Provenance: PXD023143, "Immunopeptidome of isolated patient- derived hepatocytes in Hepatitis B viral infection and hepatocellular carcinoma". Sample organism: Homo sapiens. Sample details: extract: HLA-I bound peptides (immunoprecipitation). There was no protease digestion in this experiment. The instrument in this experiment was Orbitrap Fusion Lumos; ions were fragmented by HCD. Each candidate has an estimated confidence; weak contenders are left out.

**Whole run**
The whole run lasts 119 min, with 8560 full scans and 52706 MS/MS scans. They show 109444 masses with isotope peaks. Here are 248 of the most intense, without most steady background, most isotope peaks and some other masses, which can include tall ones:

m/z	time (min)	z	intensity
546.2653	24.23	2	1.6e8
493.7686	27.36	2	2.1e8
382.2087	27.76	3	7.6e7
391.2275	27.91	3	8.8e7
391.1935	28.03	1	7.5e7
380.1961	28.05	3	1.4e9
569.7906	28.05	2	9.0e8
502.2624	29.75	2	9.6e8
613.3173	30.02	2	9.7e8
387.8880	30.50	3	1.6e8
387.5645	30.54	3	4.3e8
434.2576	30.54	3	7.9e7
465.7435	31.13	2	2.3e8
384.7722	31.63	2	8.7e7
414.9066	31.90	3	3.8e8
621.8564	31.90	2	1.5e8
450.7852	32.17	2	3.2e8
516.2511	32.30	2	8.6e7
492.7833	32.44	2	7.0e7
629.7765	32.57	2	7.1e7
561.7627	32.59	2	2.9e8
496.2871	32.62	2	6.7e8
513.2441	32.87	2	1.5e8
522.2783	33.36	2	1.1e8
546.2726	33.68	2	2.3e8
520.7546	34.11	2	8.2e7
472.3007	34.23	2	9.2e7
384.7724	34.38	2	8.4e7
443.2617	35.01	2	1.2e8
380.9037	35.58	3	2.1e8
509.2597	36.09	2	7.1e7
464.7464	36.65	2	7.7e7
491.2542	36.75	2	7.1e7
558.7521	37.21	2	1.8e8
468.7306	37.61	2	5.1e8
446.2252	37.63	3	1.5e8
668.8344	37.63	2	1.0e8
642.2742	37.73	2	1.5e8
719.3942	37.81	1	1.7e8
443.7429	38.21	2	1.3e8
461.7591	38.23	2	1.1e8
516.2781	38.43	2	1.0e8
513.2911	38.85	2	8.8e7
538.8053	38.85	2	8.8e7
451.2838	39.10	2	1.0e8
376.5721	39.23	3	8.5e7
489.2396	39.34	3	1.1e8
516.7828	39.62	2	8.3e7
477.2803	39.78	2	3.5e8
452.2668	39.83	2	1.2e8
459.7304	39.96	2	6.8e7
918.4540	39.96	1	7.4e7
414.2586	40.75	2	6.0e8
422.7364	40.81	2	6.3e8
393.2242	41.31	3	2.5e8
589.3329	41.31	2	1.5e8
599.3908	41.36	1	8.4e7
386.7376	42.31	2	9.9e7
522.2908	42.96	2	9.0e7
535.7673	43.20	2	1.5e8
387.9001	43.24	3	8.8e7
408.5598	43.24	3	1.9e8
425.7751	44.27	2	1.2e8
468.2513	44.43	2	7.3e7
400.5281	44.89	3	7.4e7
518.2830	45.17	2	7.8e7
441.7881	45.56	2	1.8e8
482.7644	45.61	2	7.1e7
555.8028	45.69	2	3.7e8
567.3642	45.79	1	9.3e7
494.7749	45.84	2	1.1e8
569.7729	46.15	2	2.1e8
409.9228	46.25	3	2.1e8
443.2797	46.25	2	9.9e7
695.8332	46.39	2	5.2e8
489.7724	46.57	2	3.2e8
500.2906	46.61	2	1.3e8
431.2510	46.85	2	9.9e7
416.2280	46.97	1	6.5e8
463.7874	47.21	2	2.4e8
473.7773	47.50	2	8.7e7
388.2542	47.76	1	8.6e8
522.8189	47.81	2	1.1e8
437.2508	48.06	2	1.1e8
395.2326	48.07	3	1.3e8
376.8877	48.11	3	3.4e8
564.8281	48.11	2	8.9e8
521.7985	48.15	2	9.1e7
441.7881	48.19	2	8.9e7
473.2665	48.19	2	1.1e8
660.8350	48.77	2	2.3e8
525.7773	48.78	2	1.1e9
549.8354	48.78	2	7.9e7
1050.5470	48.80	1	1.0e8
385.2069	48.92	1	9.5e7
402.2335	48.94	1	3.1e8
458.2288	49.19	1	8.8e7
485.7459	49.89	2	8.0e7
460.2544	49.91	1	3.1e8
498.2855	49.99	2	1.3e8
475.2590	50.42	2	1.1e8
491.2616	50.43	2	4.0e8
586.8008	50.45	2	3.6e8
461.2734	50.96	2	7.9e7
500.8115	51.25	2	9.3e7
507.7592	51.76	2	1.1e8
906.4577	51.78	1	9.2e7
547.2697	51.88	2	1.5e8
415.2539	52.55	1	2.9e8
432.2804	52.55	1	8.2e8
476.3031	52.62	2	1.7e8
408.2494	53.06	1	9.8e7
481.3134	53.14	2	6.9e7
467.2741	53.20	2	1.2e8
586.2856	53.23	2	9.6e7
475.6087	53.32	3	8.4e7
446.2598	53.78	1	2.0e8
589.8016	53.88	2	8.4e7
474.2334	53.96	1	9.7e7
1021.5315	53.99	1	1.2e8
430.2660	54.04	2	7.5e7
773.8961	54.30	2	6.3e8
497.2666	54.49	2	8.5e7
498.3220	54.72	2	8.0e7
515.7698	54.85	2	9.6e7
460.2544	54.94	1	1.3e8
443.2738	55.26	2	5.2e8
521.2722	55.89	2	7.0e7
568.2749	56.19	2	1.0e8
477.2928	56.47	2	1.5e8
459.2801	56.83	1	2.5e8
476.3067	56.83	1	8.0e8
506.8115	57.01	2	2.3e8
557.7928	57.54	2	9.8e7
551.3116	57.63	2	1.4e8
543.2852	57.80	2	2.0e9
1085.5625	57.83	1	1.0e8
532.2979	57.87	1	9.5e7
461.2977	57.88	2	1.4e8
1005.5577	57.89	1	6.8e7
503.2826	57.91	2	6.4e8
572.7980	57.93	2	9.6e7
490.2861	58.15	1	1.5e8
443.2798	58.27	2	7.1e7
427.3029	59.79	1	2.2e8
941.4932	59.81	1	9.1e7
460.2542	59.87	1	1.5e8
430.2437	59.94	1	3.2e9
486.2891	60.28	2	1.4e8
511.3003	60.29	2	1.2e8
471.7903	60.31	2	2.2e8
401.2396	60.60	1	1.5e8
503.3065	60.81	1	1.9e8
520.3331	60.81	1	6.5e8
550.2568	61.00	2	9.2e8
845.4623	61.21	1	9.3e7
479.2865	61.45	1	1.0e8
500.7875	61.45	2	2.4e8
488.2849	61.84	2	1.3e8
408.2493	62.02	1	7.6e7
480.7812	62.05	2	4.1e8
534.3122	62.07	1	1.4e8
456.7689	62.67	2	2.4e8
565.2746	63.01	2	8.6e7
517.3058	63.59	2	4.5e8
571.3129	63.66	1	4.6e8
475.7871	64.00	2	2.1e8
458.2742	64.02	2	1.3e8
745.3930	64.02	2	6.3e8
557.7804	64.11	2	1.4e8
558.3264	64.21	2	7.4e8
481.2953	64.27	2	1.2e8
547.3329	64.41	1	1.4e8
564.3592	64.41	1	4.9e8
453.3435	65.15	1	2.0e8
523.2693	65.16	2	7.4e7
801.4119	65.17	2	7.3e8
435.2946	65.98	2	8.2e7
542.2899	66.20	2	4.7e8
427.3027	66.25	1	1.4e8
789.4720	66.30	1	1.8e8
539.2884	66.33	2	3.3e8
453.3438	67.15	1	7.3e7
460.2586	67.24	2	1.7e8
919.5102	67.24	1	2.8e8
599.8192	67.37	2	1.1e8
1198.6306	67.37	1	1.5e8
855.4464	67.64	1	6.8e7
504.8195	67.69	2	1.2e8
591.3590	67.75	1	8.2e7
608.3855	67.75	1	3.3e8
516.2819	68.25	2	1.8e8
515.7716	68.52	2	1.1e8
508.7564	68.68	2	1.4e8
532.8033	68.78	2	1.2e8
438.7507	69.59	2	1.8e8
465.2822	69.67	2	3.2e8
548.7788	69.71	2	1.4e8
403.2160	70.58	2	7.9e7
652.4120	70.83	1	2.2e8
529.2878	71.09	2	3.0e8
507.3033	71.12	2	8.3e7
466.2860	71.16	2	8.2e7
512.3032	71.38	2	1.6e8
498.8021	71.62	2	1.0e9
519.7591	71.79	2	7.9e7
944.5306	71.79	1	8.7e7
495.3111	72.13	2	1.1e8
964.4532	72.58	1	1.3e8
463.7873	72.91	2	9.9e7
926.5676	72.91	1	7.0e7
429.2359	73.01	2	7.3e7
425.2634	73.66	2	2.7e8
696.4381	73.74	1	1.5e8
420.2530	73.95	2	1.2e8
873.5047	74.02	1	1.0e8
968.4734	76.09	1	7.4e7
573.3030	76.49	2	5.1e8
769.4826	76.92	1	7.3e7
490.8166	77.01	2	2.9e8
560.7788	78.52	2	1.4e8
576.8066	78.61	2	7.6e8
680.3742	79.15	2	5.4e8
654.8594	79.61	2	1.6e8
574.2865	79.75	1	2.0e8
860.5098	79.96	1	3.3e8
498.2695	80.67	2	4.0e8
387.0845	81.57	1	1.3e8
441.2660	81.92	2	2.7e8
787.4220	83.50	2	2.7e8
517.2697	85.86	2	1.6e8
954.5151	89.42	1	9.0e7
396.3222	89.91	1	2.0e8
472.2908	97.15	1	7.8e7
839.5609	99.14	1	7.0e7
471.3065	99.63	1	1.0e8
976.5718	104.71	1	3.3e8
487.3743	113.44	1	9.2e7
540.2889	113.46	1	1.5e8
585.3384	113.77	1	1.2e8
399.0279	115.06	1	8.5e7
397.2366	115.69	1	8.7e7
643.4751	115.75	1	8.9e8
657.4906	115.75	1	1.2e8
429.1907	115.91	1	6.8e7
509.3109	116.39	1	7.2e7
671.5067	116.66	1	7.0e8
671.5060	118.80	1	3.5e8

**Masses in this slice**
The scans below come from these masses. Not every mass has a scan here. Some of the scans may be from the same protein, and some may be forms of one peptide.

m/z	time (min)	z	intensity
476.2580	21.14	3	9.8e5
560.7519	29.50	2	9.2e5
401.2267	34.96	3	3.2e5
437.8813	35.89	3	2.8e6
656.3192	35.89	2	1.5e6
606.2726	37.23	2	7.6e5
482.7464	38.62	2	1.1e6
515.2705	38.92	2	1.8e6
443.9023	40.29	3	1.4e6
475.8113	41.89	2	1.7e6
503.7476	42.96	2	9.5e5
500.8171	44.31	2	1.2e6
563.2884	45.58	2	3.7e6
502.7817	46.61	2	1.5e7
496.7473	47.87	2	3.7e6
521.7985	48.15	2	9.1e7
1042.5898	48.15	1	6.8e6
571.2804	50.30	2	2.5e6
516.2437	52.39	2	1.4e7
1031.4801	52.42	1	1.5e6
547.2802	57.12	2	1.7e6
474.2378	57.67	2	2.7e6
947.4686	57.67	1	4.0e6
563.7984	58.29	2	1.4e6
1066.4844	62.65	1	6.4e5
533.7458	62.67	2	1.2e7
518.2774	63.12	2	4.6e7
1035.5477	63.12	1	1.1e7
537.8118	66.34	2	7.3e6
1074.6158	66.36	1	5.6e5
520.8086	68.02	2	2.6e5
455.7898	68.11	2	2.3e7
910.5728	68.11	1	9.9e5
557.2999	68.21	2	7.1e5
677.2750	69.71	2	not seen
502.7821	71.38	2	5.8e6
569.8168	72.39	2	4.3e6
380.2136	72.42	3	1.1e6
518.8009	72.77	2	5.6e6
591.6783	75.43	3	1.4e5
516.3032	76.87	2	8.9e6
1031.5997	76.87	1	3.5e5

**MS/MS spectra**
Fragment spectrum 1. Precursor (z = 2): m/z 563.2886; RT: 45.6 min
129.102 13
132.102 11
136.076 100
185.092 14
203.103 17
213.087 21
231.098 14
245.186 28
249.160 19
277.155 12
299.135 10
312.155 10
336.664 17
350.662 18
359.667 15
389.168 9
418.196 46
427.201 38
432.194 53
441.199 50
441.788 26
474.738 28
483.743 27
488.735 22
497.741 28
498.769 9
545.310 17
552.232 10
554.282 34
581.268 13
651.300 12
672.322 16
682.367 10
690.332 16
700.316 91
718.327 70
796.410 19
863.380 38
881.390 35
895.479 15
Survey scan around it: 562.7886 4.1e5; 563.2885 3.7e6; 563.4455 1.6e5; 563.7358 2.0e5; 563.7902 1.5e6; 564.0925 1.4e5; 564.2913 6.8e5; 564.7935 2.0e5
Putative peptide: ETVNHHYLL
Probability correct: 0.99
From: General transcription factor 3C polypeptide 2 (GTF3C2, Q8WUA4)
Annotation: {"y1 +L": 132.102, "y2 +L": 245.186, "y4 +HY": 545.310, "y5 +H": 682.367, "y6 +N": 796.410, "y7 +V": 895.479, "y8++ +T": 498.769, "b2 +ET": 231.098, "b5 +VNH": 581.268, "b6 +H": 718.327, "b6++": 359.667, "b7 +Y": 881.390, "b7++": 441.199, "b8++ +L": 497.741, "b2-H2O": 213.087, "b3-H2O": 312.155, "b6-H2O": 700.316, "b6-H2O++": 350.662, "b7-H2O": 863.380, "b7-H2O++": 432.194, "b8-H2O++": 488.735, "a2": 203.103, "a6": 690.332, "prec-H2O++": 554.282, "int YL-CO": 249.160, "int YL": 277.155, "int NHH": 389.168, "int NHHY": 552.232, "Imm-Y": 136.076}

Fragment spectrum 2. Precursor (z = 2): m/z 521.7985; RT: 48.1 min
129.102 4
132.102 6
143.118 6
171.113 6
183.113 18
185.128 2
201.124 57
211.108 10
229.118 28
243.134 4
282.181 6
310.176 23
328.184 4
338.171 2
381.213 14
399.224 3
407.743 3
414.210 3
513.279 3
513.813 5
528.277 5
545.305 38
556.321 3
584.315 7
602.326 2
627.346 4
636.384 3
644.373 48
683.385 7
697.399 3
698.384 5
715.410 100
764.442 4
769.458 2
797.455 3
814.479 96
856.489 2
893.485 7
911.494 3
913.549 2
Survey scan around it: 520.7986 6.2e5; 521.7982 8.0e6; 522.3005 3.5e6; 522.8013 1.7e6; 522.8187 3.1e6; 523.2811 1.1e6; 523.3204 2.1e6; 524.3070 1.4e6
Putative peptide: EVVAVRQEL
Probability correct: 0.99
From: D site-binding protein (DBP, Q10586)
Annotation: {"y1 +L": 132.102, "y4 +RQE": 545.305, "y5 +V": 644.373, "y6 +A": 715.410, "y7 +V": 814.479, "y7++": 407.743, "y8 +V": 913.549, "b2 +EV": 229.118, "b3 +V": 328.184, "b4 +A": 399.224, "b8": 911.494, "y2-H2O": 243.134, "y4-NH3": 528.277, "y5-NH3": 627.346, "y6-H2O": 697.399, "y6-NH3": 698.384, "y7-NH3": 797.455, "b2-H2O": 211.108, "b3-H2O": 310.176, "b4-H2O": 381.213, "b6-H2O": 636.384, "b7-H2O": 764.442, "b8-H2O": 893.485, "a2": 201.124, "int VA-CO": 143.118, "int VA": 171.113, "int RQE": 414.210, "int VRQE": 513.279}

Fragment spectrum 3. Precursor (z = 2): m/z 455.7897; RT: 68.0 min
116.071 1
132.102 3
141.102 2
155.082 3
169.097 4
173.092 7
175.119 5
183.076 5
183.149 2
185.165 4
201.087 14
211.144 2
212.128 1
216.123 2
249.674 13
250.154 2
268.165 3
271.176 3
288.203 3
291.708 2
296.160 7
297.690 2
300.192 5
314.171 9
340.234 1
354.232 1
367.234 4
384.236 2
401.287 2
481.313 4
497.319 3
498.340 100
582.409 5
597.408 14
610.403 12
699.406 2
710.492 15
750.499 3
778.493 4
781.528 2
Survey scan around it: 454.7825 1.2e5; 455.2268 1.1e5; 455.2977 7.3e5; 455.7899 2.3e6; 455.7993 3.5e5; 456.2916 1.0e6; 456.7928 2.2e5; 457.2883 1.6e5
Putative peptide: EALVPILR
Probability correct: 0.99
From: Acetyl-CoA carboxylase 2 (ACACB, O00763)
Annotation: {"y1 +R": 175.119, "y2 +L": 288.203, "y3 +I": 401.287, "y4 +P": 498.340, "y4++": 249.674, "y5 +V": 597.408, "y6 +L": 710.492, "y7 +A": 781.528, "b2 +EA": 201.087, "b3 +L": 314.171, "y2-NH3": 271.176, "y4-NH3": 481.313, "b2-H2O": 183.076, "b3-H2O": 296.160, "a2": 173.092, "int PI-CO": 183.149, "int PI": 211.144}

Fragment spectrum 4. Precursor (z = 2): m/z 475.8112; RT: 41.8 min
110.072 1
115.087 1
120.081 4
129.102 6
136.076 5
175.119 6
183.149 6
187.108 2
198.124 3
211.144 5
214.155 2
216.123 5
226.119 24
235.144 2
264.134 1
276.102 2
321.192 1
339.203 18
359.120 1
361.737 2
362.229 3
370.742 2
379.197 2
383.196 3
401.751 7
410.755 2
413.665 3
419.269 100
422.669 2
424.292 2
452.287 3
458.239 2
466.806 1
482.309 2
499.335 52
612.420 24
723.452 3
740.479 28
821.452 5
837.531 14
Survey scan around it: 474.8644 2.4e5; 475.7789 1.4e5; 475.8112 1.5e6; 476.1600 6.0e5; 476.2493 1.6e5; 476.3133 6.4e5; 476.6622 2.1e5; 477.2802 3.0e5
Putative peptide: IPQIPVKR
Probability correct: 0.99
From: 3'-5' RNA helicase YTHDC2 (YTHDC2, Q9H6S0)
Annotation: {"y1 +R": 175.119, "y4 +PVK": 499.335, "y5 +I": 612.420, "y6 +Q": 740.479, "y6++": 370.742, "y7 +P": 837.531, "y7++": 419.269, "b2 +IP": 211.144, "b3 +Q": 339.203, "b4 +I": 452.287, "y4-NH3": 482.309, "y6-NH3": 723.452, "y6-NH3++": 362.229, "y7-NH3++": 410.755, "b3-H2O": 321.192, "a2": 183.149, "a4": 424.292, "prec-H2O++": 466.806, "int PQ-CO": 198.124, "int PQ": 226.119}

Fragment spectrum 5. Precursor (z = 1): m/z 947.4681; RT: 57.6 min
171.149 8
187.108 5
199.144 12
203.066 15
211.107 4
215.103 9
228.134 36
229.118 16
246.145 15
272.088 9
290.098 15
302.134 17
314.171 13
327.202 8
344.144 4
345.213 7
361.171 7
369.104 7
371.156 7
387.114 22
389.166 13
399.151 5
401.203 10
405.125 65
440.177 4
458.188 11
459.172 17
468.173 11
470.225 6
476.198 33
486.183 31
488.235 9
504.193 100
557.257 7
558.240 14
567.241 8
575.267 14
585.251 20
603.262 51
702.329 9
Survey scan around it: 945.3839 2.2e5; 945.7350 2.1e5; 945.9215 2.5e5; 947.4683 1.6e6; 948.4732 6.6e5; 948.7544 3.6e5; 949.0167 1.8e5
Putative peptide: DSSDVVVQV
Probability correct: 0.99
From: Nucleolar GTP-binding protein 2 (GNL2, Q13823)
Annotation: {"y2 +QV": 246.145, "y3 +V": 345.213, "b2 +DS": 203.066, "b3 +S": 290.098, "b4 +D": 405.125, "b5 +V": 504.193, "b6 +V": 603.262, "b7 +V": 702.329, "y2-H2O": 228.134, "y3-H2O": 327.202, "b4-H2O": 387.114, "b5-H2O": 486.183, "b6-H2O": 585.251, "a5": 476.198, "a6": 575.267, "int VV-CO": 171.149, "int DV-CO": 187.108, "int VV": 199.144, "int DV": 215.103, "int SDV": 302.134, "int DVV": 314.171, "int SSDV": 389.166, "int SDVV": 401.203}

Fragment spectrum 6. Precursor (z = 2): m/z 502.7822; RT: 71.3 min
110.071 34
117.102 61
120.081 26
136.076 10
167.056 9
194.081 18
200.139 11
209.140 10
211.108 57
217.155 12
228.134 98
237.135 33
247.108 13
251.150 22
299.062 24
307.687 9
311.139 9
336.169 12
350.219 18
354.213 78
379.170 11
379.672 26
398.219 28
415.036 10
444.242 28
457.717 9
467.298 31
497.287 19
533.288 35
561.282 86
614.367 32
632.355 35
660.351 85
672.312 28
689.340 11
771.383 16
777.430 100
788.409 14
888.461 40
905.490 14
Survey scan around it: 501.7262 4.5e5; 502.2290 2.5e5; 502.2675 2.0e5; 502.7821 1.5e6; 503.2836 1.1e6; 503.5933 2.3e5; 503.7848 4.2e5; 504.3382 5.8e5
Putative peptide: VQYFLHVV
Probability correct: 0.99
From: Vacuolar protein sorting-associated protein 4B (VPS4B, O75351)
Annotation: {"y2 +VV": 217.155, "y3 +H": 354.213, "y4 +L": 467.298, "y5 +F": 614.367, "y5++": 307.687, "y6 +Y": 777.430, "y7 +Q": 905.490, "b2 +VQ": 228.134, "b6": 788.409, "b7++ +V": 444.242, "y7-NH3": 888.461, "b2-NH3": 211.108, "b6-NH3": 771.383, "a2": 200.139, "int HV-CO": 209.140, "int HV": 237.135, "int LH": 251.150, "int YF": 311.139, "int LHV": 350.219, "int FLH": 398.219, "int FLHV": 497.287, "int YFLH": 561.282, "Imm-H": 110.071, "Imm-F": 120.081, "Imm-Y": 136.076}

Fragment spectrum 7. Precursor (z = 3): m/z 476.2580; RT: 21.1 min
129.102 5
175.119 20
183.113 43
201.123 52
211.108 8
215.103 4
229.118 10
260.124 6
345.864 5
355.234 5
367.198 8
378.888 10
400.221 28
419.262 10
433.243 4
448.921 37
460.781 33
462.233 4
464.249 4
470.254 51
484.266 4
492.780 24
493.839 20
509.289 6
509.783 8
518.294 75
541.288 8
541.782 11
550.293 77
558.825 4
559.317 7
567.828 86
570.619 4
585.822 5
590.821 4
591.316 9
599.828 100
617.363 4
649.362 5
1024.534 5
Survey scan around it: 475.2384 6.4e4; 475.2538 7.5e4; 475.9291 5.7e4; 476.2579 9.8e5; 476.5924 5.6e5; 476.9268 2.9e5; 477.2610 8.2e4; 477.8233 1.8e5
Putative peptide: EVVDM(+15.99)QKRLHR
Probability correct: 0.99
From: Activating signal cointegrator 1 complex subunit 2 (ASCC2, Q9H1I8)
Annotation: {"y1 +R": 175.119, "y5++": 355.234, "y6++ +Q": 419.262, "y7++ +M(+15.99)": 492.780, "y8++ +D": 550.293, "y8+++": 367.198, "y9++ +V": 599.828, "y9+++": 400.221, "y10++ +V": 649.362, "y10+++": 433.243, "b2 +EV": 229.118, "y7-CH4SO++": 460.781, "y7-NH3++": 484.266, "y8-CH4SO++": 518.294, "y8-H2O++": 541.288, "y8-NH3++": 541.782, "y9-CH4SO++": 567.828, "y9-H2O++": 590.821, "y9-NH3++": 591.316, "y10-CH4SO++": 617.363, "b2-H2O": 211.108, "a2": 201.123, "prec-H2O+++": 470.254, "int VD": 215.103}

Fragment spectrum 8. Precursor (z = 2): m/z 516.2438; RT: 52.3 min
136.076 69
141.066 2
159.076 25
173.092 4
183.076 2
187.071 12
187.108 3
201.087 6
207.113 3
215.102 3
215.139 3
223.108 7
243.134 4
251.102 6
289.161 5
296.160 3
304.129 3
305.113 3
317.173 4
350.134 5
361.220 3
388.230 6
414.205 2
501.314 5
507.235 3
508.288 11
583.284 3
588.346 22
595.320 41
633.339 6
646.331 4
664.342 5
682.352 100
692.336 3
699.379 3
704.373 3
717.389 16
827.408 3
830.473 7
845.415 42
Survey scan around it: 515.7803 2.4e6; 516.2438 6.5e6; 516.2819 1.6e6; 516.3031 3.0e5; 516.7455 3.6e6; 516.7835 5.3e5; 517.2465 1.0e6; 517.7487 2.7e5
Putative peptide: DAYSSFRSV
Probability correct: 0.99
From: Torsin-1A-interacting protein 1 (TOR1AIP1, Q5JTV8)
Annotation: {"y3 +RSV": 361.220, "y4 +F": 508.288, "y5 +S": 595.320, "y6 +S": 682.352, "y7 +Y": 845.415, "b2 +DA": 187.071, "b3 +Y": 350.134, "y2-H2O": 187.108, "y5-H2O++": 289.161, "y6-H2O": 664.342, "y7-H2O": 827.408, "y7-H2O++": 414.205, "a2": 159.076, "prec-H2O++": 507.235, "int YS-CO": 223.108, "int YS": 251.102, "Imm-Y": 136.076}
Further peaks fit a co-eluting peptide: EALESLVNR/2 at m/z 515.78, with b2 201.087, y3 388.230, y4 501.314, y5 588.346, y6 717.389, y7 830.473

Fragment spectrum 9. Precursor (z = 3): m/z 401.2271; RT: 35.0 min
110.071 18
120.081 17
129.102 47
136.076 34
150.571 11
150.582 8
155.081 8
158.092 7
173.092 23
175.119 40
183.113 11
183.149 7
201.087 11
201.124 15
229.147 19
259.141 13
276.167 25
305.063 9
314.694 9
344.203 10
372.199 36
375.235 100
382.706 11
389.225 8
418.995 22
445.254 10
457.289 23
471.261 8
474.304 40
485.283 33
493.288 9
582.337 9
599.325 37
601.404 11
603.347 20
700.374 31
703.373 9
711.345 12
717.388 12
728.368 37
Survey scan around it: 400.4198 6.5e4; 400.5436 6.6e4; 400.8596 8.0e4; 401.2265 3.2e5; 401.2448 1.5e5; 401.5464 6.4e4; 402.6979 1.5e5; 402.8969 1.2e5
Putative peptide: GRSAINEVVTR
Probability correct: 0.99
From: Large ribosomal subunit protein eL31 (RPL31, P62899)
Annotation: {"y1 +R": 175.119, "y2 +T": 276.167, "y3 +V": 375.235, "y4 +V": 474.304, "y5 +E": 603.347, "y6 +N": 717.388, "b4": 372.199, "b5 +I": 485.283, "b6 +N": 599.325, "b7 +E": 728.368, "y1-NH3": 158.092, "y2-NH3": 259.141, "b7-NH3": 711.345, "a4": 344.203, "a5": 457.289, "a7": 700.374, "int VT-H2O": 183.113, "int VT": 201.124}

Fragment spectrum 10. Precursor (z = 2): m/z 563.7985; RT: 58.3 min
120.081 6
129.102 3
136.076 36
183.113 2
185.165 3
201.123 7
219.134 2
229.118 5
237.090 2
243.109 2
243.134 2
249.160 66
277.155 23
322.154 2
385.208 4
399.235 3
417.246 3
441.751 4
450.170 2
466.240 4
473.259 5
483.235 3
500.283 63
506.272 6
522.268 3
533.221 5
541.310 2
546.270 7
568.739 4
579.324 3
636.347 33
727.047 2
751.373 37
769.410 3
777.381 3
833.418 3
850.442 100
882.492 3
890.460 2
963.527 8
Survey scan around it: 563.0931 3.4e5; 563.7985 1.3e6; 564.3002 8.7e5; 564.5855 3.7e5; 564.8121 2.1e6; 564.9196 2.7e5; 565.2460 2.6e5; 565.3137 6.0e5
Putative peptide: YIVDGLRQY
Probability correct: 0.99
From: Acetyl-CoA carboxylase 2 (ACACB, O00763)
Annotation: {"y3 +RQY": 466.240, "y4 +L": 579.324, "y5 +G": 636.347, "y6 +D": 751.373, "y7 +V": 850.442, "y8 +I": 963.527, "b2 +YI": 277.155, "b8++": 473.259, "y7-NH3": 833.418, "a2": 249.160, "int IVDG": 385.208, "Imm-Y": 136.076}

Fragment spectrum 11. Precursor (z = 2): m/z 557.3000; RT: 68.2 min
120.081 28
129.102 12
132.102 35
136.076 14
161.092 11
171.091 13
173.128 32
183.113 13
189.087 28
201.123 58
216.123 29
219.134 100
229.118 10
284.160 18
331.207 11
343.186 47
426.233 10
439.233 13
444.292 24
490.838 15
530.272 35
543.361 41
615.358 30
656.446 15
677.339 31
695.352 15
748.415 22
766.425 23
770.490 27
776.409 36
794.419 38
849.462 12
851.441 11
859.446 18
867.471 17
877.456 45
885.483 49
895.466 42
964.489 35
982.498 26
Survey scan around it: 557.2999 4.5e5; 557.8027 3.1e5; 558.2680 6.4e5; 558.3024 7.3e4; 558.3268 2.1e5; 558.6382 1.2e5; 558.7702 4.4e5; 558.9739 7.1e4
Putative peptide: EVYRFVTSI
Probability correct: 0.99
From: Tubulin epsilon chain (TUBE1, Q9UJT0)
Annotation: {"y1 +I": 132.102, "y2 +S": 219.134, "y7": 885.483, "b2 +EV": 229.118, "b5 +YRF": 695.352, "b6 +V": 794.419, "b7 +T": 895.466, "b8 +S": 982.498, "y7-H2O": 867.471, "b4-H2O": 530.272, "b5-H2O": 677.339, "b6-H2O": 776.409, "b7-H2O": 877.456, "b7-H2O++": 439.233, "b8-H2O": 964.489, "a2": 201.123, "a6": 766.425, "int TS-CO": 161.092, "int TS": 189.087, "Imm-F": 120.081, "Imm-Y": 136.076}

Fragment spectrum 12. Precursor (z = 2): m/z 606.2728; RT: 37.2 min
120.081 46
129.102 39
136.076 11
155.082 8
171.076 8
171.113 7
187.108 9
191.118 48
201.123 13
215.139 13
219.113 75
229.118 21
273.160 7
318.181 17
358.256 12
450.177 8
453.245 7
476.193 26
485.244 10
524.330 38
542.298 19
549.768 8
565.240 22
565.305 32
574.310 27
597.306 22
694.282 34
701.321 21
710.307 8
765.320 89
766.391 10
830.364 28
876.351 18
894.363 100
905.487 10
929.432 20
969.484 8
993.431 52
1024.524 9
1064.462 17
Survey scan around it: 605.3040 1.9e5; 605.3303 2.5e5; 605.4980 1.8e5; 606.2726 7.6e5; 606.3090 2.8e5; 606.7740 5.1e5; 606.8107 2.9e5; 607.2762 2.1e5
Putative peptide: FAVEAENREM(+15.99)
Probability correct: 0.99
From: 3'-5' RNA helicase YTHDC2 (YTHDC2, Q9H6S0)
Annotation: {"y4": 565.240, "y5 +E": 694.282, "y6 +A": 765.320, "y7 +E": 894.363, "y8 +V": 993.431, "y9 +A": 1064.462, "b2 +FA": 219.113, "b3 +V": 318.181, "y6-CH4SO": 701.321, "y7-CH4SO": 830.364, "y7-H2O": 876.351, "y8-CH4SO": 929.432, "a2": 191.118, "int AV": 171.113, "int VE-CO": 201.123, "int VE": 229.118, "Imm-F": 120.081}

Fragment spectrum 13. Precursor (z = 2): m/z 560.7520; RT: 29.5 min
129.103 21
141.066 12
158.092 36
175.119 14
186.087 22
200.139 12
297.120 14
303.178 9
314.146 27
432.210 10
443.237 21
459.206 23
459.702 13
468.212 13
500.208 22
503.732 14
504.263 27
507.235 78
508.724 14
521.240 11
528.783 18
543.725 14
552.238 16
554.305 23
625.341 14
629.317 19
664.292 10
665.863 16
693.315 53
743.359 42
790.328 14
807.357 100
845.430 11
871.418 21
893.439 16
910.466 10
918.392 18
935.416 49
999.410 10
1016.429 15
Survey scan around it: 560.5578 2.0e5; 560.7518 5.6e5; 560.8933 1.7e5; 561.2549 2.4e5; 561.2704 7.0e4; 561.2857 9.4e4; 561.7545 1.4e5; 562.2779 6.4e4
Putative peptide: NAQNWGM(+15.99)QR
Probability correct: 0.99
From: Bifunctional 3'-phosphoadenosine 5'-phosphosulfate synthase 1 (PAPSS1, O43252)
Annotation: {"y1 +R": 175.119, "y2 +Q": 303.178, "y4 +GM(+15.99)": 507.235, "y5 +W": 693.315, "y6 +N": 807.357, "y7 +Q": 935.416, "y7++": 468.212, "y8++ +A": 503.732, "b2 +NA": 186.087, "b3 +Q": 314.146, "y4-CH4SO": 443.237, "y5-CH4SO": 629.317, "y6-CH4SO": 743.359, "y6-NH3": 790.328, "y7-CH4SO": 871.418, "y7-NH3": 918.392, "y7-NH3++": 459.702, "b3-NH3": 297.120, "a2": 158.092, "prec-NH3++": 552.238}

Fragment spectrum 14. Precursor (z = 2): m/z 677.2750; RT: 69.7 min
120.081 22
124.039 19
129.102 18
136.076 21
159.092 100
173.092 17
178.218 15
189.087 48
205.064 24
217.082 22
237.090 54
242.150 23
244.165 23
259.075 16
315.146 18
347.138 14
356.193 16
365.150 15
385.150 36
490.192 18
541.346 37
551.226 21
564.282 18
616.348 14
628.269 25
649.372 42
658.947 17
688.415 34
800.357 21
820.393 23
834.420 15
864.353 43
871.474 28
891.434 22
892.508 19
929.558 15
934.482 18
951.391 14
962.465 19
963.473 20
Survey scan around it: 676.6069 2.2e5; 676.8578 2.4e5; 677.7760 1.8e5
Putative peptide: DTWSPSEWQM(+15.99)A
Probability correct: 0.99
From: Heterogeneous nuclear ribonucleoprotein K (HNRNPK, P61978)
Annotation: {"y2 +M(+15.99)A": 237.090, "y3 +Q": 365.150, "y4 +W": 551.226, "y7 +PSE": 864.353, "y8 +S": 951.391, "b2 +DT": 217.082, "b4 +WS": 490.192, "y2-CH4SO": 173.092, "y3-H2O": 347.138, "y7-CH4SO": 800.357, "b3-H2O": 385.150, "a2": 189.087, "int PSEWQ": 628.269, "Imm-W": 159.092}

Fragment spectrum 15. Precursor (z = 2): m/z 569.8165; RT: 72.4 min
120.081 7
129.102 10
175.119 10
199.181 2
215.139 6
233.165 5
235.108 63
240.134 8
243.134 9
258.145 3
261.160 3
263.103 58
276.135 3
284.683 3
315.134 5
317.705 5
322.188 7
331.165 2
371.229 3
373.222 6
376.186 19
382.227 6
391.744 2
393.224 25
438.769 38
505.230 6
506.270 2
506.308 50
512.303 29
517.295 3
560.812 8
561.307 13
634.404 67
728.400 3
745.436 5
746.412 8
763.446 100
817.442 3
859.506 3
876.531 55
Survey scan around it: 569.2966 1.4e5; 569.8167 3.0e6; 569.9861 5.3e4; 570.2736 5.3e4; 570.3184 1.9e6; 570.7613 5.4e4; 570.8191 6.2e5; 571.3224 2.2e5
Putative peptide: DFLEKLAFR
Probability correct: 0.99
From: Nucleolar GTP-binding protein 2 (GNL2, Q13823)
Annotation: {"y1 +R": 175.119, "y2 +F": 322.188, "y3 +A": 393.224, "y4 +L": 506.308, "y5 +K": 634.404, "y5++": 317.705, "y6 +E": 763.446, "y6++": 382.227, "y7 +L": 876.531, "y7++": 438.769, "y8++ +F": 512.303, "b2 +DF": 263.103, "b3 +L": 376.186, "b4 +E": 505.230, "b6 +KL": 746.412, "b7 +A": 817.442, "y6-H2O": 745.436, "y6-H2O++": 373.222, "y7-NH3": 859.506, "b6-H2O": 728.400, "a2": 235.108, "prec-H2O++": 560.812, "prec-NH3++": 561.307, "int LE-CO": 215.139, "int FL-CO": 233.165, "int EK-H2O": 240.134, "int LE": 243.134, "int EK": 258.145, "int FL": 261.160, "int LEK": 371.229, "Imm-F": 120.081}

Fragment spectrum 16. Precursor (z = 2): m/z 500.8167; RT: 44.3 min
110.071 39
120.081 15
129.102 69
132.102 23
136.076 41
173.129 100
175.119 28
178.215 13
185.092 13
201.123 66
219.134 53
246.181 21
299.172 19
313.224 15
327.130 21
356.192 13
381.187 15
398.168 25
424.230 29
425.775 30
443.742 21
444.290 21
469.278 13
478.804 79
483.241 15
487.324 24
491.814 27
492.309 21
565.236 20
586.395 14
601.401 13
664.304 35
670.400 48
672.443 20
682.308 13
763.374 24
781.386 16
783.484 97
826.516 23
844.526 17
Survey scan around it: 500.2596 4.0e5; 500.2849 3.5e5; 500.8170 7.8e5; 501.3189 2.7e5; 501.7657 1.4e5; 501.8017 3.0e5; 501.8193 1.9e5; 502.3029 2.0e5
Putative peptide: TVISRVIGR
Probability correct: 0.90
From: Ankyrin repeat domain-containing protein 17 (ANKRD17, O75179)
Annotation: {"y1 +R": 175.119, "y4 +VIG": 444.290, "b2 +TV": 201.123, "b8": 826.516, "y6-NH3": 670.400, "y7-NH3": 783.484, "a2": 173.129, "prec-H2O++": 491.814, "prec-NH3++": 492.309}

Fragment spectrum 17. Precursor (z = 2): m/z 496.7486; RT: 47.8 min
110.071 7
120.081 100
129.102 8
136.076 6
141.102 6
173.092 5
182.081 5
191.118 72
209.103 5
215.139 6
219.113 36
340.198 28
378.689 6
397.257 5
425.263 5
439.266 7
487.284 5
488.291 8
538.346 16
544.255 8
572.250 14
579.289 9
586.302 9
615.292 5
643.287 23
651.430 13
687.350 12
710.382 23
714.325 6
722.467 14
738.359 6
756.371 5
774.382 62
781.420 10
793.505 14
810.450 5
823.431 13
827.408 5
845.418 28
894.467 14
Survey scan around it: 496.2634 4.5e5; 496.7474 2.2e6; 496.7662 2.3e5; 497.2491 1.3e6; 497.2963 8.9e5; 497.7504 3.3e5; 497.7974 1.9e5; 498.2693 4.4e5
Putative peptide: FASTM(+15.99)VHAL
Probability correct: 0.99
From: Protein VAC14 homolog (VAC14, Q08AM6)
Annotation: {"y3 +HAL": 340.198, "y4 +V": 439.266, "y5 +M(+15.99)": 586.302, "y6 +T": 687.350, "y7 +S": 774.382, "y8 +A": 845.418, "b2 +FA": 219.113, "y7-CH4SO": 710.382, "y7-H2O": 756.371, "y7-H2O++": 378.689, "y8-CH4SO": 781.420, "y8-H2O": 827.408, "a2": 191.118, "int HA": 209.103, "Imm-H": 110.071, "Imm-F": 120.081}

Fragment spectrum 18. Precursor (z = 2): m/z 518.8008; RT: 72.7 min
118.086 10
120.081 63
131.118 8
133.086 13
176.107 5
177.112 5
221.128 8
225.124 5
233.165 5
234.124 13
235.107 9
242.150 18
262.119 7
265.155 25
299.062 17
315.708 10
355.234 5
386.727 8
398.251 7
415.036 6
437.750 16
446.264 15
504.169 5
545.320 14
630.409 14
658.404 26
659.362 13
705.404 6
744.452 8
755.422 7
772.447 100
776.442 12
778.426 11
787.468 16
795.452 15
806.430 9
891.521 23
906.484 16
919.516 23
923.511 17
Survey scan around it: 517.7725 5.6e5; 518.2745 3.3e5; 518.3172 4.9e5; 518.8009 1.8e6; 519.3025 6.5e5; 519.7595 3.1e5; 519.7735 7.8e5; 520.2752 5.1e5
Putative peptide: IQRFINFV
Probability correct: 0.99
From: N-acetylneuraminate lyase (NPL, Q9BXD5)
Annotation: {"y1 +V": 118.086, "y2 +F": 265.155, "y6": 795.452, "y7 +Q": 923.511, "b2 +IQ": 242.150, "b3 +R": 398.251, "b4 +F": 545.320, "b5 +I": 658.404, "b6 +N": 772.447, "b6++": 386.727, "b7 +F": 919.516, "y6-NH3": 778.426, "y7-NH3": 906.484, "b2-NH3": 225.124, "b6-NH3": 755.422, "a5": 630.409, "a6": 744.452, "a7": 891.521, "int NF-CO": 234.124, "int NF": 262.119, "Imm-F": 120.081}

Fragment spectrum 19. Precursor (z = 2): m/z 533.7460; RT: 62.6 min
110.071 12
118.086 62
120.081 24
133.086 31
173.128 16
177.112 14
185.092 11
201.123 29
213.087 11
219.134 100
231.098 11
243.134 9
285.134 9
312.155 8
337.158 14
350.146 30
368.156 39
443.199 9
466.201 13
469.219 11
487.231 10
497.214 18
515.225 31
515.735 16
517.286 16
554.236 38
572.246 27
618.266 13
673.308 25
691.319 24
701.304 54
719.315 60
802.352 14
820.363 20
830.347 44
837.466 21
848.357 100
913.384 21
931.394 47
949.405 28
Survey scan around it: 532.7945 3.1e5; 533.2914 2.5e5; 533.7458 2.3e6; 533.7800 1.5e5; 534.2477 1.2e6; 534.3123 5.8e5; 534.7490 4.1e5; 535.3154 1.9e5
Putative peptide: ETHFGFETV
Probability correct: 0.99
From: 2-methoxy-6-polyprenyl-1,4-benzoquinol methylase, mitochondrial (COQ5, Q5HYK3)
Annotation: {"y1 +V": 118.086, "y2 +T": 219.134, "b2 +ET": 231.098, "b3 +H": 368.156, "b4 +F": 515.225, "b5 +G": 572.246, "b6 +F": 719.315, "b7 +E": 848.357, "b8 +T": 949.405, "y2-H2O": 201.123, "b2-H2O": 213.087, "b3-H2O": 350.146, "b4-H2O": 497.214, "b5-H2O": 554.236, "b6-H2O": 701.304, "b7-H2O": 830.347, "b8-H2O": 931.394, "b8-H2O++": 466.201, "a4": 487.231, "a6": 691.319, "a7": 820.363, "int HF": 285.134, "Imm-H": 110.071, "Imm-F": 120.081}

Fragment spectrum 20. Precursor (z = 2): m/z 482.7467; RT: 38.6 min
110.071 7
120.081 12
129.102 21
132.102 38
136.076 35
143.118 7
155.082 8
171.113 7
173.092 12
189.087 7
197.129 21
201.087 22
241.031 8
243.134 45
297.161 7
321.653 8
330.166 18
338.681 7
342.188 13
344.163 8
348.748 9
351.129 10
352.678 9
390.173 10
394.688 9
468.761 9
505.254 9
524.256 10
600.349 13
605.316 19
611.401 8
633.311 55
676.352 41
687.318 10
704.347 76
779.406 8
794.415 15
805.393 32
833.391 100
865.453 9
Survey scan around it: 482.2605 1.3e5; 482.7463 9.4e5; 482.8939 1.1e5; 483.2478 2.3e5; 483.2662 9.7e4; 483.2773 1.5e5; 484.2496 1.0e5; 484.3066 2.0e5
Putative peptide: GQRYQAEI
Probability correct: 0.99
From: Dual specificity mitogen-activated protein kinase kinase 7 (MAP2K7, O14733)
Annotation: {"y1 +I": 132.102, "y6": 779.406, "b3 +GQR": 342.188, "b4 +Y": 505.254, "b5 +Q": 633.311, "b6 +A": 704.347, "b6++": 352.678, "b7 +E": 833.391, "y2-H2O": 243.134, "b6-NH3": 687.318, "b6-NH3++": 344.163, "a5": 605.316, "a6": 676.352, "a7": 805.393, "int AE-CO": 173.092, "int AE": 201.087, "Imm-Y": 136.076}

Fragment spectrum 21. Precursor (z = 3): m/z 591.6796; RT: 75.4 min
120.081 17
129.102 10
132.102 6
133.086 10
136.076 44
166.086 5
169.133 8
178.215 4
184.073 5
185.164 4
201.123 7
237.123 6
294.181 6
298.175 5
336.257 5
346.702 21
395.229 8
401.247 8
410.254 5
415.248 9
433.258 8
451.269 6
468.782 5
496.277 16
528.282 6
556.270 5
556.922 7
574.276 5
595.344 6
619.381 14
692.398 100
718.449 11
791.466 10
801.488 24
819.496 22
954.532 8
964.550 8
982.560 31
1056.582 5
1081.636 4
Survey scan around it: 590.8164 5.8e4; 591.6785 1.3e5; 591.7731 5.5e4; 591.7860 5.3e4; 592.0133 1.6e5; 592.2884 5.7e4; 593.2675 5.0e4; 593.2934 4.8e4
Putative peptide: KLYTLVTYVPVTTFK
Probability correct: 0.99
From: Large ribosomal subunit protein eL31 (RPL31, P62899)
Annotation: {"y2 +FK": 294.181, "y3 +T": 395.229, "y4 +T": 496.277, "y5 +V": 595.344, "y5++": 298.175, "y6 +P": 692.398, "y6++": 346.702, "y7 +V": 791.466, "y8 +Y": 954.532, "b5": 619.381, "b6 +V": 718.449, "b7 +T": 819.496, "b7++": 410.254, "b8 +Y": 982.560, "b9 +V": 1081.636, "y1-H2O": 129.102, "b7-H2O": 801.488, "b7-H2O++": 401.247, "b8-H2O": 964.550, "int VT": 201.123, "Imm-F": 120.081, "Imm-Y": 136.076}

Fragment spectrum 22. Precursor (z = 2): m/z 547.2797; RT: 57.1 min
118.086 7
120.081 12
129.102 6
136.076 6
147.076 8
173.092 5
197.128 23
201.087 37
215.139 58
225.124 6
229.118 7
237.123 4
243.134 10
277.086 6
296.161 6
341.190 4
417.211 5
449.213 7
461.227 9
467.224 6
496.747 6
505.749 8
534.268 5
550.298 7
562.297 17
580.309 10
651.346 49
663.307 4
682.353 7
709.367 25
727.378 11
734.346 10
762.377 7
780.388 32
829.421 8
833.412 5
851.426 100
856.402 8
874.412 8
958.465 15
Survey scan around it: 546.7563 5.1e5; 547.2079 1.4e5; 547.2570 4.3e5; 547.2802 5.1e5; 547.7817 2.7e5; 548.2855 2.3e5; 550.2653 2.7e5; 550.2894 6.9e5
Putative peptide: EIAETRFEV
Probability correct: 0.99
From: Nucleoprotein TPR (TPR, P12270)
Annotation: {"y1 +V": 118.086, "y4 +RFE": 550.298, "y5 +T": 651.346, "y6 +E": 780.388, "y7 +A": 851.426, "b2 +EI": 243.134, "y2-H2O": 229.118, "y6-H2O": 762.377, "y7-H2O": 833.412, "y7-H2O++": 417.211, "b2-H2O": 225.124, "b3-H2O": 296.161, "b6-H2O": 682.353, "b7-H2O": 829.421, "b8-H2O": 958.465, "a2": 215.139, "int AE-CO": 173.092, "int AE": 201.087, "int ETRF": 534.268, "Imm-F": 120.081}

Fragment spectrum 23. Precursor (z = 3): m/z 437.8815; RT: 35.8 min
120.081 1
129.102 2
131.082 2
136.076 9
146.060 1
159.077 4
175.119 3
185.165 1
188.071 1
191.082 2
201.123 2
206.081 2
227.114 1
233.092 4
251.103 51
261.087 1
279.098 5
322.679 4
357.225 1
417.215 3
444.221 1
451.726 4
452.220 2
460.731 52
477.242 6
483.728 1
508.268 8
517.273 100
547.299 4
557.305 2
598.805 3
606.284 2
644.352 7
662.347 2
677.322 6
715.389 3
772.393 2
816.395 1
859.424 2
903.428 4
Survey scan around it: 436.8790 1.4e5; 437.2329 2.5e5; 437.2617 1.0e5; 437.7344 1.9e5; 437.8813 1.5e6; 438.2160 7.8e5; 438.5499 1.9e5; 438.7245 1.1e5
Putative peptide: DYISRAESQSR
Probability correct: 0.99
From: RNA-binding protein FXR1 (FXR1, P51114) (or a close relative)
Annotation: {"y1 +R": 175.119, "y4 +SQS": 477.242, "y5 +E": 606.284, "y6 +A": 677.322, "y7++ +R": 417.215, "y8++ +S": 460.731, "y9++ +I": 517.273, "y10++ +Y": 598.805, "b2 +DY": 279.098, "y7-NH3": 816.395, "y8-NH3": 903.428, "y8-H2O++": 451.726, "y8-NH3++": 452.220, "y9-H2O++": 508.268, "b2-H2O": 261.087, "a2": 251.103, "int IS": 201.123, "int ISR": 357.225, "int SRAE": 444.221, "Imm-Y": 136.076}

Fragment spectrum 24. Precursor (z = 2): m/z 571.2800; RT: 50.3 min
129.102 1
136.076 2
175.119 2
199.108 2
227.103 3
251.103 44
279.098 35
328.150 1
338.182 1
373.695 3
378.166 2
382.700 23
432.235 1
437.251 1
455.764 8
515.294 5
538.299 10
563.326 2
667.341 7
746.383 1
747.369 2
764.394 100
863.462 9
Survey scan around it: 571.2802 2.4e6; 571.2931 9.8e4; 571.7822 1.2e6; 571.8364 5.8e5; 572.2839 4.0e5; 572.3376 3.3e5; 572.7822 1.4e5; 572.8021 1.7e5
Putative peptide: DYVPETVYR
Probability correct: 0.99
From: Glycogen synthase kinase-3 beta (GSK3B, P49841)
Annotation: {"y1 +R": 175.119, "y2 +Y": 338.182, "y3 +V": 437.251, "y4 +T": 538.299, "y5 +E": 667.341, "y6 +P": 764.394, "y6++": 382.700, "y7 +V": 863.462, "y7++": 432.235, "b2 +DY": 279.098, "b3 +V": 378.166, "y6-H2O": 746.383, "y6-NH3": 747.369, "y6-H2O++": 373.695, "a2": 251.103, "int PE-CO": 199.108, "int PE": 227.103, "int PET": 328.150, "Imm-Y": 136.076}

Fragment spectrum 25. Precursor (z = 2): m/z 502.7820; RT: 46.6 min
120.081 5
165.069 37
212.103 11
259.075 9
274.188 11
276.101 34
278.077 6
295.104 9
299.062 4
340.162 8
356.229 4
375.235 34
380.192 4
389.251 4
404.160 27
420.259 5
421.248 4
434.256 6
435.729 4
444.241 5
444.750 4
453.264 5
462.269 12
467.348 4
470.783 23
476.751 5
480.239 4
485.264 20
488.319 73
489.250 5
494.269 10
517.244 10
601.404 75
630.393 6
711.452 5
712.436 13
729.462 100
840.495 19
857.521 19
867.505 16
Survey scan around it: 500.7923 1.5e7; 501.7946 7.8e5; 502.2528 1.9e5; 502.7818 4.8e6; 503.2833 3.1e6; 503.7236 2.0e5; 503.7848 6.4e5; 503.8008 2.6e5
Putative peptide: M(+15.99)QQILTRV
Probability correct: 0.99
From: Nucleolar GTP-binding protein 2 (GNL2, Q13823)
Annotation: {"y2 +RV": 274.188, "y3 +T": 375.235, "y4 +L": 488.319, "y5 +I": 601.404, "y6 +Q": 729.462, "y7 +Q": 857.521, "b2 +M(+15.99)Q": 276.101, "b3 +Q": 404.160, "b4 +I": 517.244, "b7++ +LTR": 444.241, "y6-H2O": 711.452, "y6-NH3": 712.436, "y6-H2O++": 356.229, "y7-NH3": 840.495, "y7-H2O++": 420.259, "b2-CH4SO": 212.103, "b2-NH3": 259.075, "b3-CH4SO": 340.162, "b7-NH3++": 435.729, "a4": 489.250, "prec-CH4SO++": 470.783, "prec-NH3++": 494.269}

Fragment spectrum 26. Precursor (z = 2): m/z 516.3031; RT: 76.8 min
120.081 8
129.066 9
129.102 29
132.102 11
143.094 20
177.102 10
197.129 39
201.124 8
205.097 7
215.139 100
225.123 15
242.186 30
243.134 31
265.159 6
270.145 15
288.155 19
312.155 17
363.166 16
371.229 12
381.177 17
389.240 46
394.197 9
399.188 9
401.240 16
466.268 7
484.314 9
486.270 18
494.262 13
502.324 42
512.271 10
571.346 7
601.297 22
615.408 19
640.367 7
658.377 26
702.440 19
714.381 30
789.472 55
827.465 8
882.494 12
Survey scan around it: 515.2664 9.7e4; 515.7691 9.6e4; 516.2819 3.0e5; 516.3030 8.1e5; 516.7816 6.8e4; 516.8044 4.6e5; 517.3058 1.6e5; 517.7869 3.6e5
Putative peptide: EISSILKEL
Probability correct: 0.98
From: Centrosomal protein of 170 kDa protein B (CEP170B, Q9Y4F5)
Annotation: {"y1 +L": 132.102, "y3 +KE": 389.240, "y4 +L": 502.324, "y5 +I": 615.408, "y6 +S": 702.440, "y7 +S": 789.472, "b2 +EI": 243.134, "y3-H2O": 371.229, "y4-H2O": 484.314, "b2-H2O": 225.123, "b3-H2O": 312.155, "b4-H2O": 399.188, "b5-H2O": 512.271, "b8-H2O": 882.494, "a2": 215.139, "int IS": 201.124, "int LK": 242.186, "int ISS-H2O": 270.145, "int ISS": 288.155, "int ISSI": 401.240}

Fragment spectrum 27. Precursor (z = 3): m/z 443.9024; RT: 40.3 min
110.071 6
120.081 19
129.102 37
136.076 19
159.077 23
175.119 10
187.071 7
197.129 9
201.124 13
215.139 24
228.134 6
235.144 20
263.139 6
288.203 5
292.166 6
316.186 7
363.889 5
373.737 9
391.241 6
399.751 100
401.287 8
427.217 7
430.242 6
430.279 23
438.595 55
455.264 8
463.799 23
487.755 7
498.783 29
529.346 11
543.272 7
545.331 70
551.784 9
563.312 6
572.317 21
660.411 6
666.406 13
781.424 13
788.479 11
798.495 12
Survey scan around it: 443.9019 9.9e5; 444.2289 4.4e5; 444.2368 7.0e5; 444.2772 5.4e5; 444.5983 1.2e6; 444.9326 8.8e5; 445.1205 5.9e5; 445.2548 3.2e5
Putative peptide: DAFSKDHQLLR
Probability correct: 0.99
From: Tubulin epsilon chain (TUBE1, Q9UJT0)
Annotation: {"y1 +R": 175.119, "y2 +L": 288.203, "y3 +L": 401.287, "y4 +Q": 529.346, "y5 +H": 666.406, "y7++ +KD": 455.264, "y8++ +S": 498.783, "y9++ +F": 572.317, "b2 +DA": 187.071, "y9-H2O++": 563.312, "a2": 159.077, "Imm-H": 110.071, "Imm-F": 120.081}

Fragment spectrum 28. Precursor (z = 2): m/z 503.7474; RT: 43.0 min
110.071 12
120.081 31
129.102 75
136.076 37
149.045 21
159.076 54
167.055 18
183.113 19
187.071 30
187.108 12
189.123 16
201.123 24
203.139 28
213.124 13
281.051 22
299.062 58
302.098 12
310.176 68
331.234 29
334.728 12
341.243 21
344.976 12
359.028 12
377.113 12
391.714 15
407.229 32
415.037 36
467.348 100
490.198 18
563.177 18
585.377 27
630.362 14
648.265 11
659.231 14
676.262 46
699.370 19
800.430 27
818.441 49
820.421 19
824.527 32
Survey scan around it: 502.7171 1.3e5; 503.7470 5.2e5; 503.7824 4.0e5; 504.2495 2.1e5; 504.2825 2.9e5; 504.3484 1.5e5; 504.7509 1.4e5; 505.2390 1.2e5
Putative peptide: DADM(+15.99)NIKIA
Probability correct: 0.99
From: Serine/threonine-protein kinase MARK2 (MARK2, Q7KZI7) (or a close relative)
Annotation: {"y2 +IA": 203.139, "y3 +K": 331.234, "y7": 820.421, "b2 +DA": 187.071, "b3 +D": 302.098, "b5 +M(+15.99)N": 563.177, "b6 +I": 676.262, "b6-NH3": 659.231, "a2": 159.076, "a6": 648.265, "int DM(+15.99)N": 377.113, "int DM(+15.99)NI": 490.198}

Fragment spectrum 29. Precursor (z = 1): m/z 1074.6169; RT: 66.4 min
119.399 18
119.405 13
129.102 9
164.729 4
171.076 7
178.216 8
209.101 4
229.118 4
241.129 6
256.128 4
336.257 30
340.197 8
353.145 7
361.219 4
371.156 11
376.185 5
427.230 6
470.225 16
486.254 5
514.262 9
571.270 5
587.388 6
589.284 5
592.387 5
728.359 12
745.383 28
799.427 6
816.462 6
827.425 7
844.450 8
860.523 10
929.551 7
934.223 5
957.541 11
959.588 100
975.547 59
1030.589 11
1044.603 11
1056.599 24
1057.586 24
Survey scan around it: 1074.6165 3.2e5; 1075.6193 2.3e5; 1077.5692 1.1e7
Putative peptide: DVSSVTRVLV
Probability correct: 0.99
From: Cilia- and flagella-associated protein 46 (CFAP46, Q8IYW2)
Annotation: {"y5": 587.388, "y8 +SSV": 860.523, "y9 +V": 959.588, "b6": 589.284, "b7 +R": 745.383, "b8 +V": 844.450, "b9 +L": 957.541, "b5-H2O": 470.225, "b6-H2O": 571.270, "b7-NH3": 728.359, "b8-NH3": 827.425, "a8": 816.462, "prec-H2O": 1056.599, "prec-NH3": 1057.586}

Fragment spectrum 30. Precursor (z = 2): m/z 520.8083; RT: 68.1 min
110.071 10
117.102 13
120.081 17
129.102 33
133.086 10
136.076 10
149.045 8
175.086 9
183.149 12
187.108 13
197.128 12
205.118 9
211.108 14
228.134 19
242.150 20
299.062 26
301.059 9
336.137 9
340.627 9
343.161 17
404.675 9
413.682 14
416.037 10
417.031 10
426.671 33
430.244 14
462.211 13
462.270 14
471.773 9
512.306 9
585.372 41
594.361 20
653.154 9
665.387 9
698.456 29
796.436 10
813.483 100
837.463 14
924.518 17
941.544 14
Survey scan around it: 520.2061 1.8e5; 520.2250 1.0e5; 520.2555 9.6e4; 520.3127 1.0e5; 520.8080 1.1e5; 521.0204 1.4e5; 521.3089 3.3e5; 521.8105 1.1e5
Putative peptide: VQDLPRLSI
Probability correct: 0.99
From: Tubulin epsilon chain (TUBE1, Q9UJT0)
Annotation: {"y5": 585.372, "y6 +L": 698.456, "y7 +D": 813.483, "y8 +Q": 941.544, "b2 +VQ": 228.134, "b3 +D": 343.161, "y8-NH3": 924.518, "y8-H2O++": 462.270, "b2-NH3": 211.108}

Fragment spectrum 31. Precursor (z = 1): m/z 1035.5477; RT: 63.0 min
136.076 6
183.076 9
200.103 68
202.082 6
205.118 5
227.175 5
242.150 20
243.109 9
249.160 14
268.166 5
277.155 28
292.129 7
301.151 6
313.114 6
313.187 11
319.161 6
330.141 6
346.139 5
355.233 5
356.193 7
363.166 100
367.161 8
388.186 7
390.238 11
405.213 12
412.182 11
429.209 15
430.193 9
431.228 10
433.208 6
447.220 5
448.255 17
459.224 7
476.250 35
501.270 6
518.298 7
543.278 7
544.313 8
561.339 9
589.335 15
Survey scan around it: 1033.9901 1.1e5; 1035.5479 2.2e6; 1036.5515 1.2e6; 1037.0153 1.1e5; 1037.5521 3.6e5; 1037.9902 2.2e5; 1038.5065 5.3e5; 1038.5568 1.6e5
Putative peptide: AQYLLQNSV
Probability correct: 0.99
From: Heterogeneous nuclear ribonucleoprotein K (HNRNPK, P61978)
Annotation: {"y2 +SV": 205.118, "y3 +N": 319.161, "y4 +Q": 447.220, "b2 +AQ": 200.103, "b3 +Y": 363.166, "b4 +L": 476.250, "b5 +L": 589.335, "y3-H2O": 301.151, "y4-H2O": 429.209, "y4-NH3": 430.193, "y5-NH3": 543.278, "b4-NH3": 459.224, "a4": 448.255, "a5": 561.339, "int NS": 202.082, "int LL": 227.175, "int LQ": 242.150, "int QN": 243.109, "int YL-CO": 249.160, "int YL": 277.155, "int QY": 292.129, "int QNS": 330.141, "int LLQ": 355.233, "int LQN": 356.193, "int YLL": 390.238, "int QYL": 405.213, "int QYLL": 518.298, "Imm-Y": 136.076}

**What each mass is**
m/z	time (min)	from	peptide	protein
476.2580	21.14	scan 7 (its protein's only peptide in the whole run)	EVVDM(+15.99)QKRLHR	ASCC2 (rests on one peptide)
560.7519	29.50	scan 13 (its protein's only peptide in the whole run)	NAQNWGM(+15.99)QR	PAPSS1 (rests on one peptide)
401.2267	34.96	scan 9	GRSAINEVVTR	RPL31
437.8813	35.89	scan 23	DYISRAESQSR	FXR1 (or a close relative)
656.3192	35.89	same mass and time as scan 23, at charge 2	DYISRAESQSR	FXR1 (or a close relative)
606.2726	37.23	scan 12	FAVEAENREM(+15.99)	YTHDC2
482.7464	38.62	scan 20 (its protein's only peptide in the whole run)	GQRYQAEI	MAP2K7 (rests on one peptide)
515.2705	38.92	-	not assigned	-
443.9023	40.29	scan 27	DAFSKDHQLLR	TUBE1
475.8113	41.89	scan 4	IPQIPVKR	YTHDC2
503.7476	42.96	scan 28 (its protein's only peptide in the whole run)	DADM(+15.99)NIKIA	MARK2 (or a close relative) (rests on one peptide)
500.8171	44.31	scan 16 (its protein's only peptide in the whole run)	TVISRVIGR	ANKRD17 (rests on one peptide)
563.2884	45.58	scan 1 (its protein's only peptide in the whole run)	ETVNHHYLL	GTF3C2 (rests on one peptide)
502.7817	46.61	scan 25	M(+15.99)QQILTRV	GNL2
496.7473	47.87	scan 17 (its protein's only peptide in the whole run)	FASTM(+15.99)VHAL	VAC14 (rests on one peptide)
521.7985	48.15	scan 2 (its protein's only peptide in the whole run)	EVVAVRQEL	DBP (rests on one peptide)
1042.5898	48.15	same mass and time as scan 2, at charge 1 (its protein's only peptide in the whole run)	EVVAVRQEL	DBP (rests on one peptide)
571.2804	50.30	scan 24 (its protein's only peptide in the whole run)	DYVPETVYR	GSK3B (rests on one peptide)
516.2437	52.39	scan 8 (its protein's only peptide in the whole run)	DAYSSFRSV	TOR1AIP1 (rests on one peptide)
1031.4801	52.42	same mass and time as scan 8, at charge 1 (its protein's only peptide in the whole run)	DAYSSFRSV	TOR1AIP1 (rests on one peptide)
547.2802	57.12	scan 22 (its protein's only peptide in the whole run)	EIAETRFEV	TPR (rests on one peptide)
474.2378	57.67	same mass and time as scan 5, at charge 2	DSSDVVVQV	GNL2
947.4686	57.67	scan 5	DSSDVVVQV	GNL2
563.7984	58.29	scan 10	YIVDGLRQY	ACACB
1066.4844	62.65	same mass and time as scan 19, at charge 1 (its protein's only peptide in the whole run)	ETHFGFETV	COQ5 (rests on one peptide)
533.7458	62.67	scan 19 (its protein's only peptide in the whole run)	ETHFGFETV	COQ5 (rests on one peptide)
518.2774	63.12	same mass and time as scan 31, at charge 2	AQYLLQNSV	HNRNPK
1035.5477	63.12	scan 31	AQYLLQNSV	HNRNPK
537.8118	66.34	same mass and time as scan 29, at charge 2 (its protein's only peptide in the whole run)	DVSSVTRVLV	CFAP46 (rests on one peptide)
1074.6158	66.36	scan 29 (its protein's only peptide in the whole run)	DVSSVTRVLV	CFAP46 (rests on one peptide)
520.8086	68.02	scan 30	VQDLPRLSI	TUBE1
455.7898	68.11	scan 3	EALVPILR	ACACB
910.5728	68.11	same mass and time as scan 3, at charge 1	EALVPILR	ACACB
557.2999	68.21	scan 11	EVYRFVTSI	TUBE1
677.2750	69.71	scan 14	DTWSPSEWQM(+15.99)A	HNRNPK
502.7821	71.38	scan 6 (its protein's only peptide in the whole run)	VQYFLHVV	VPS4B (rests on one peptide)
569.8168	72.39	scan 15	DFLEKLAFR	GNL2
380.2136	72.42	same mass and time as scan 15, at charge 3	DFLEKLAFR	GNL2
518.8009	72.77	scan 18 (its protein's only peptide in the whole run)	IQRFINFV	NPL (rests on one peptide)
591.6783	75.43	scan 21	KLYTLVTYVPVTTFK	RPL31
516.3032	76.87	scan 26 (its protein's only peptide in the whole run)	EISSILKEL	CEP170B (rests on one peptide)
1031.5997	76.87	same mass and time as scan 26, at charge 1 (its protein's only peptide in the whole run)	EISSILKEL	CEP170B (rests on one peptide)

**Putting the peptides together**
- Scans 3 and 10: 2 peptides of Acetyl-CoA carboxylase 2 (ACACB, O00763). These scans cover residues 1436-1443 and 2177-2185 of its 2458 residues.
- Scans 4 and 12: 2 peptides of 3'-5' RNA helicase YTHDC2 (YTHDC2, Q9H6S0). These scans cover residues 154-163 and 174-181 of its 1430 residues.
- Scans 5, 15 and 25: 3 peptides of Nucleolar GTP-binding protein 2 (GNL2, Q13823). These scans cover residues 215-223, 420-428 and 522-529 of its 731 residues.
- Scans 9 and 21: 2 peptides of Large ribosomal subunit protein eL31 (RPL31, P62899). These scans cover residues 13-23 and 101-115 of its 125 residues.
- Scans 11, 27 and 30: 3 peptides of Tubulin epsilon chain (TUBE1, Q9UJT0). These scans cover residues 169-177, 325-335 and 465-473 of its 475 residues.
- Scans 14 and 31: 2 peptides of Heterogeneous nuclear ribonucleoprotein K (HNRNPK, P61978). These scans cover residues 350-360 and 447-455 of its 463 residues.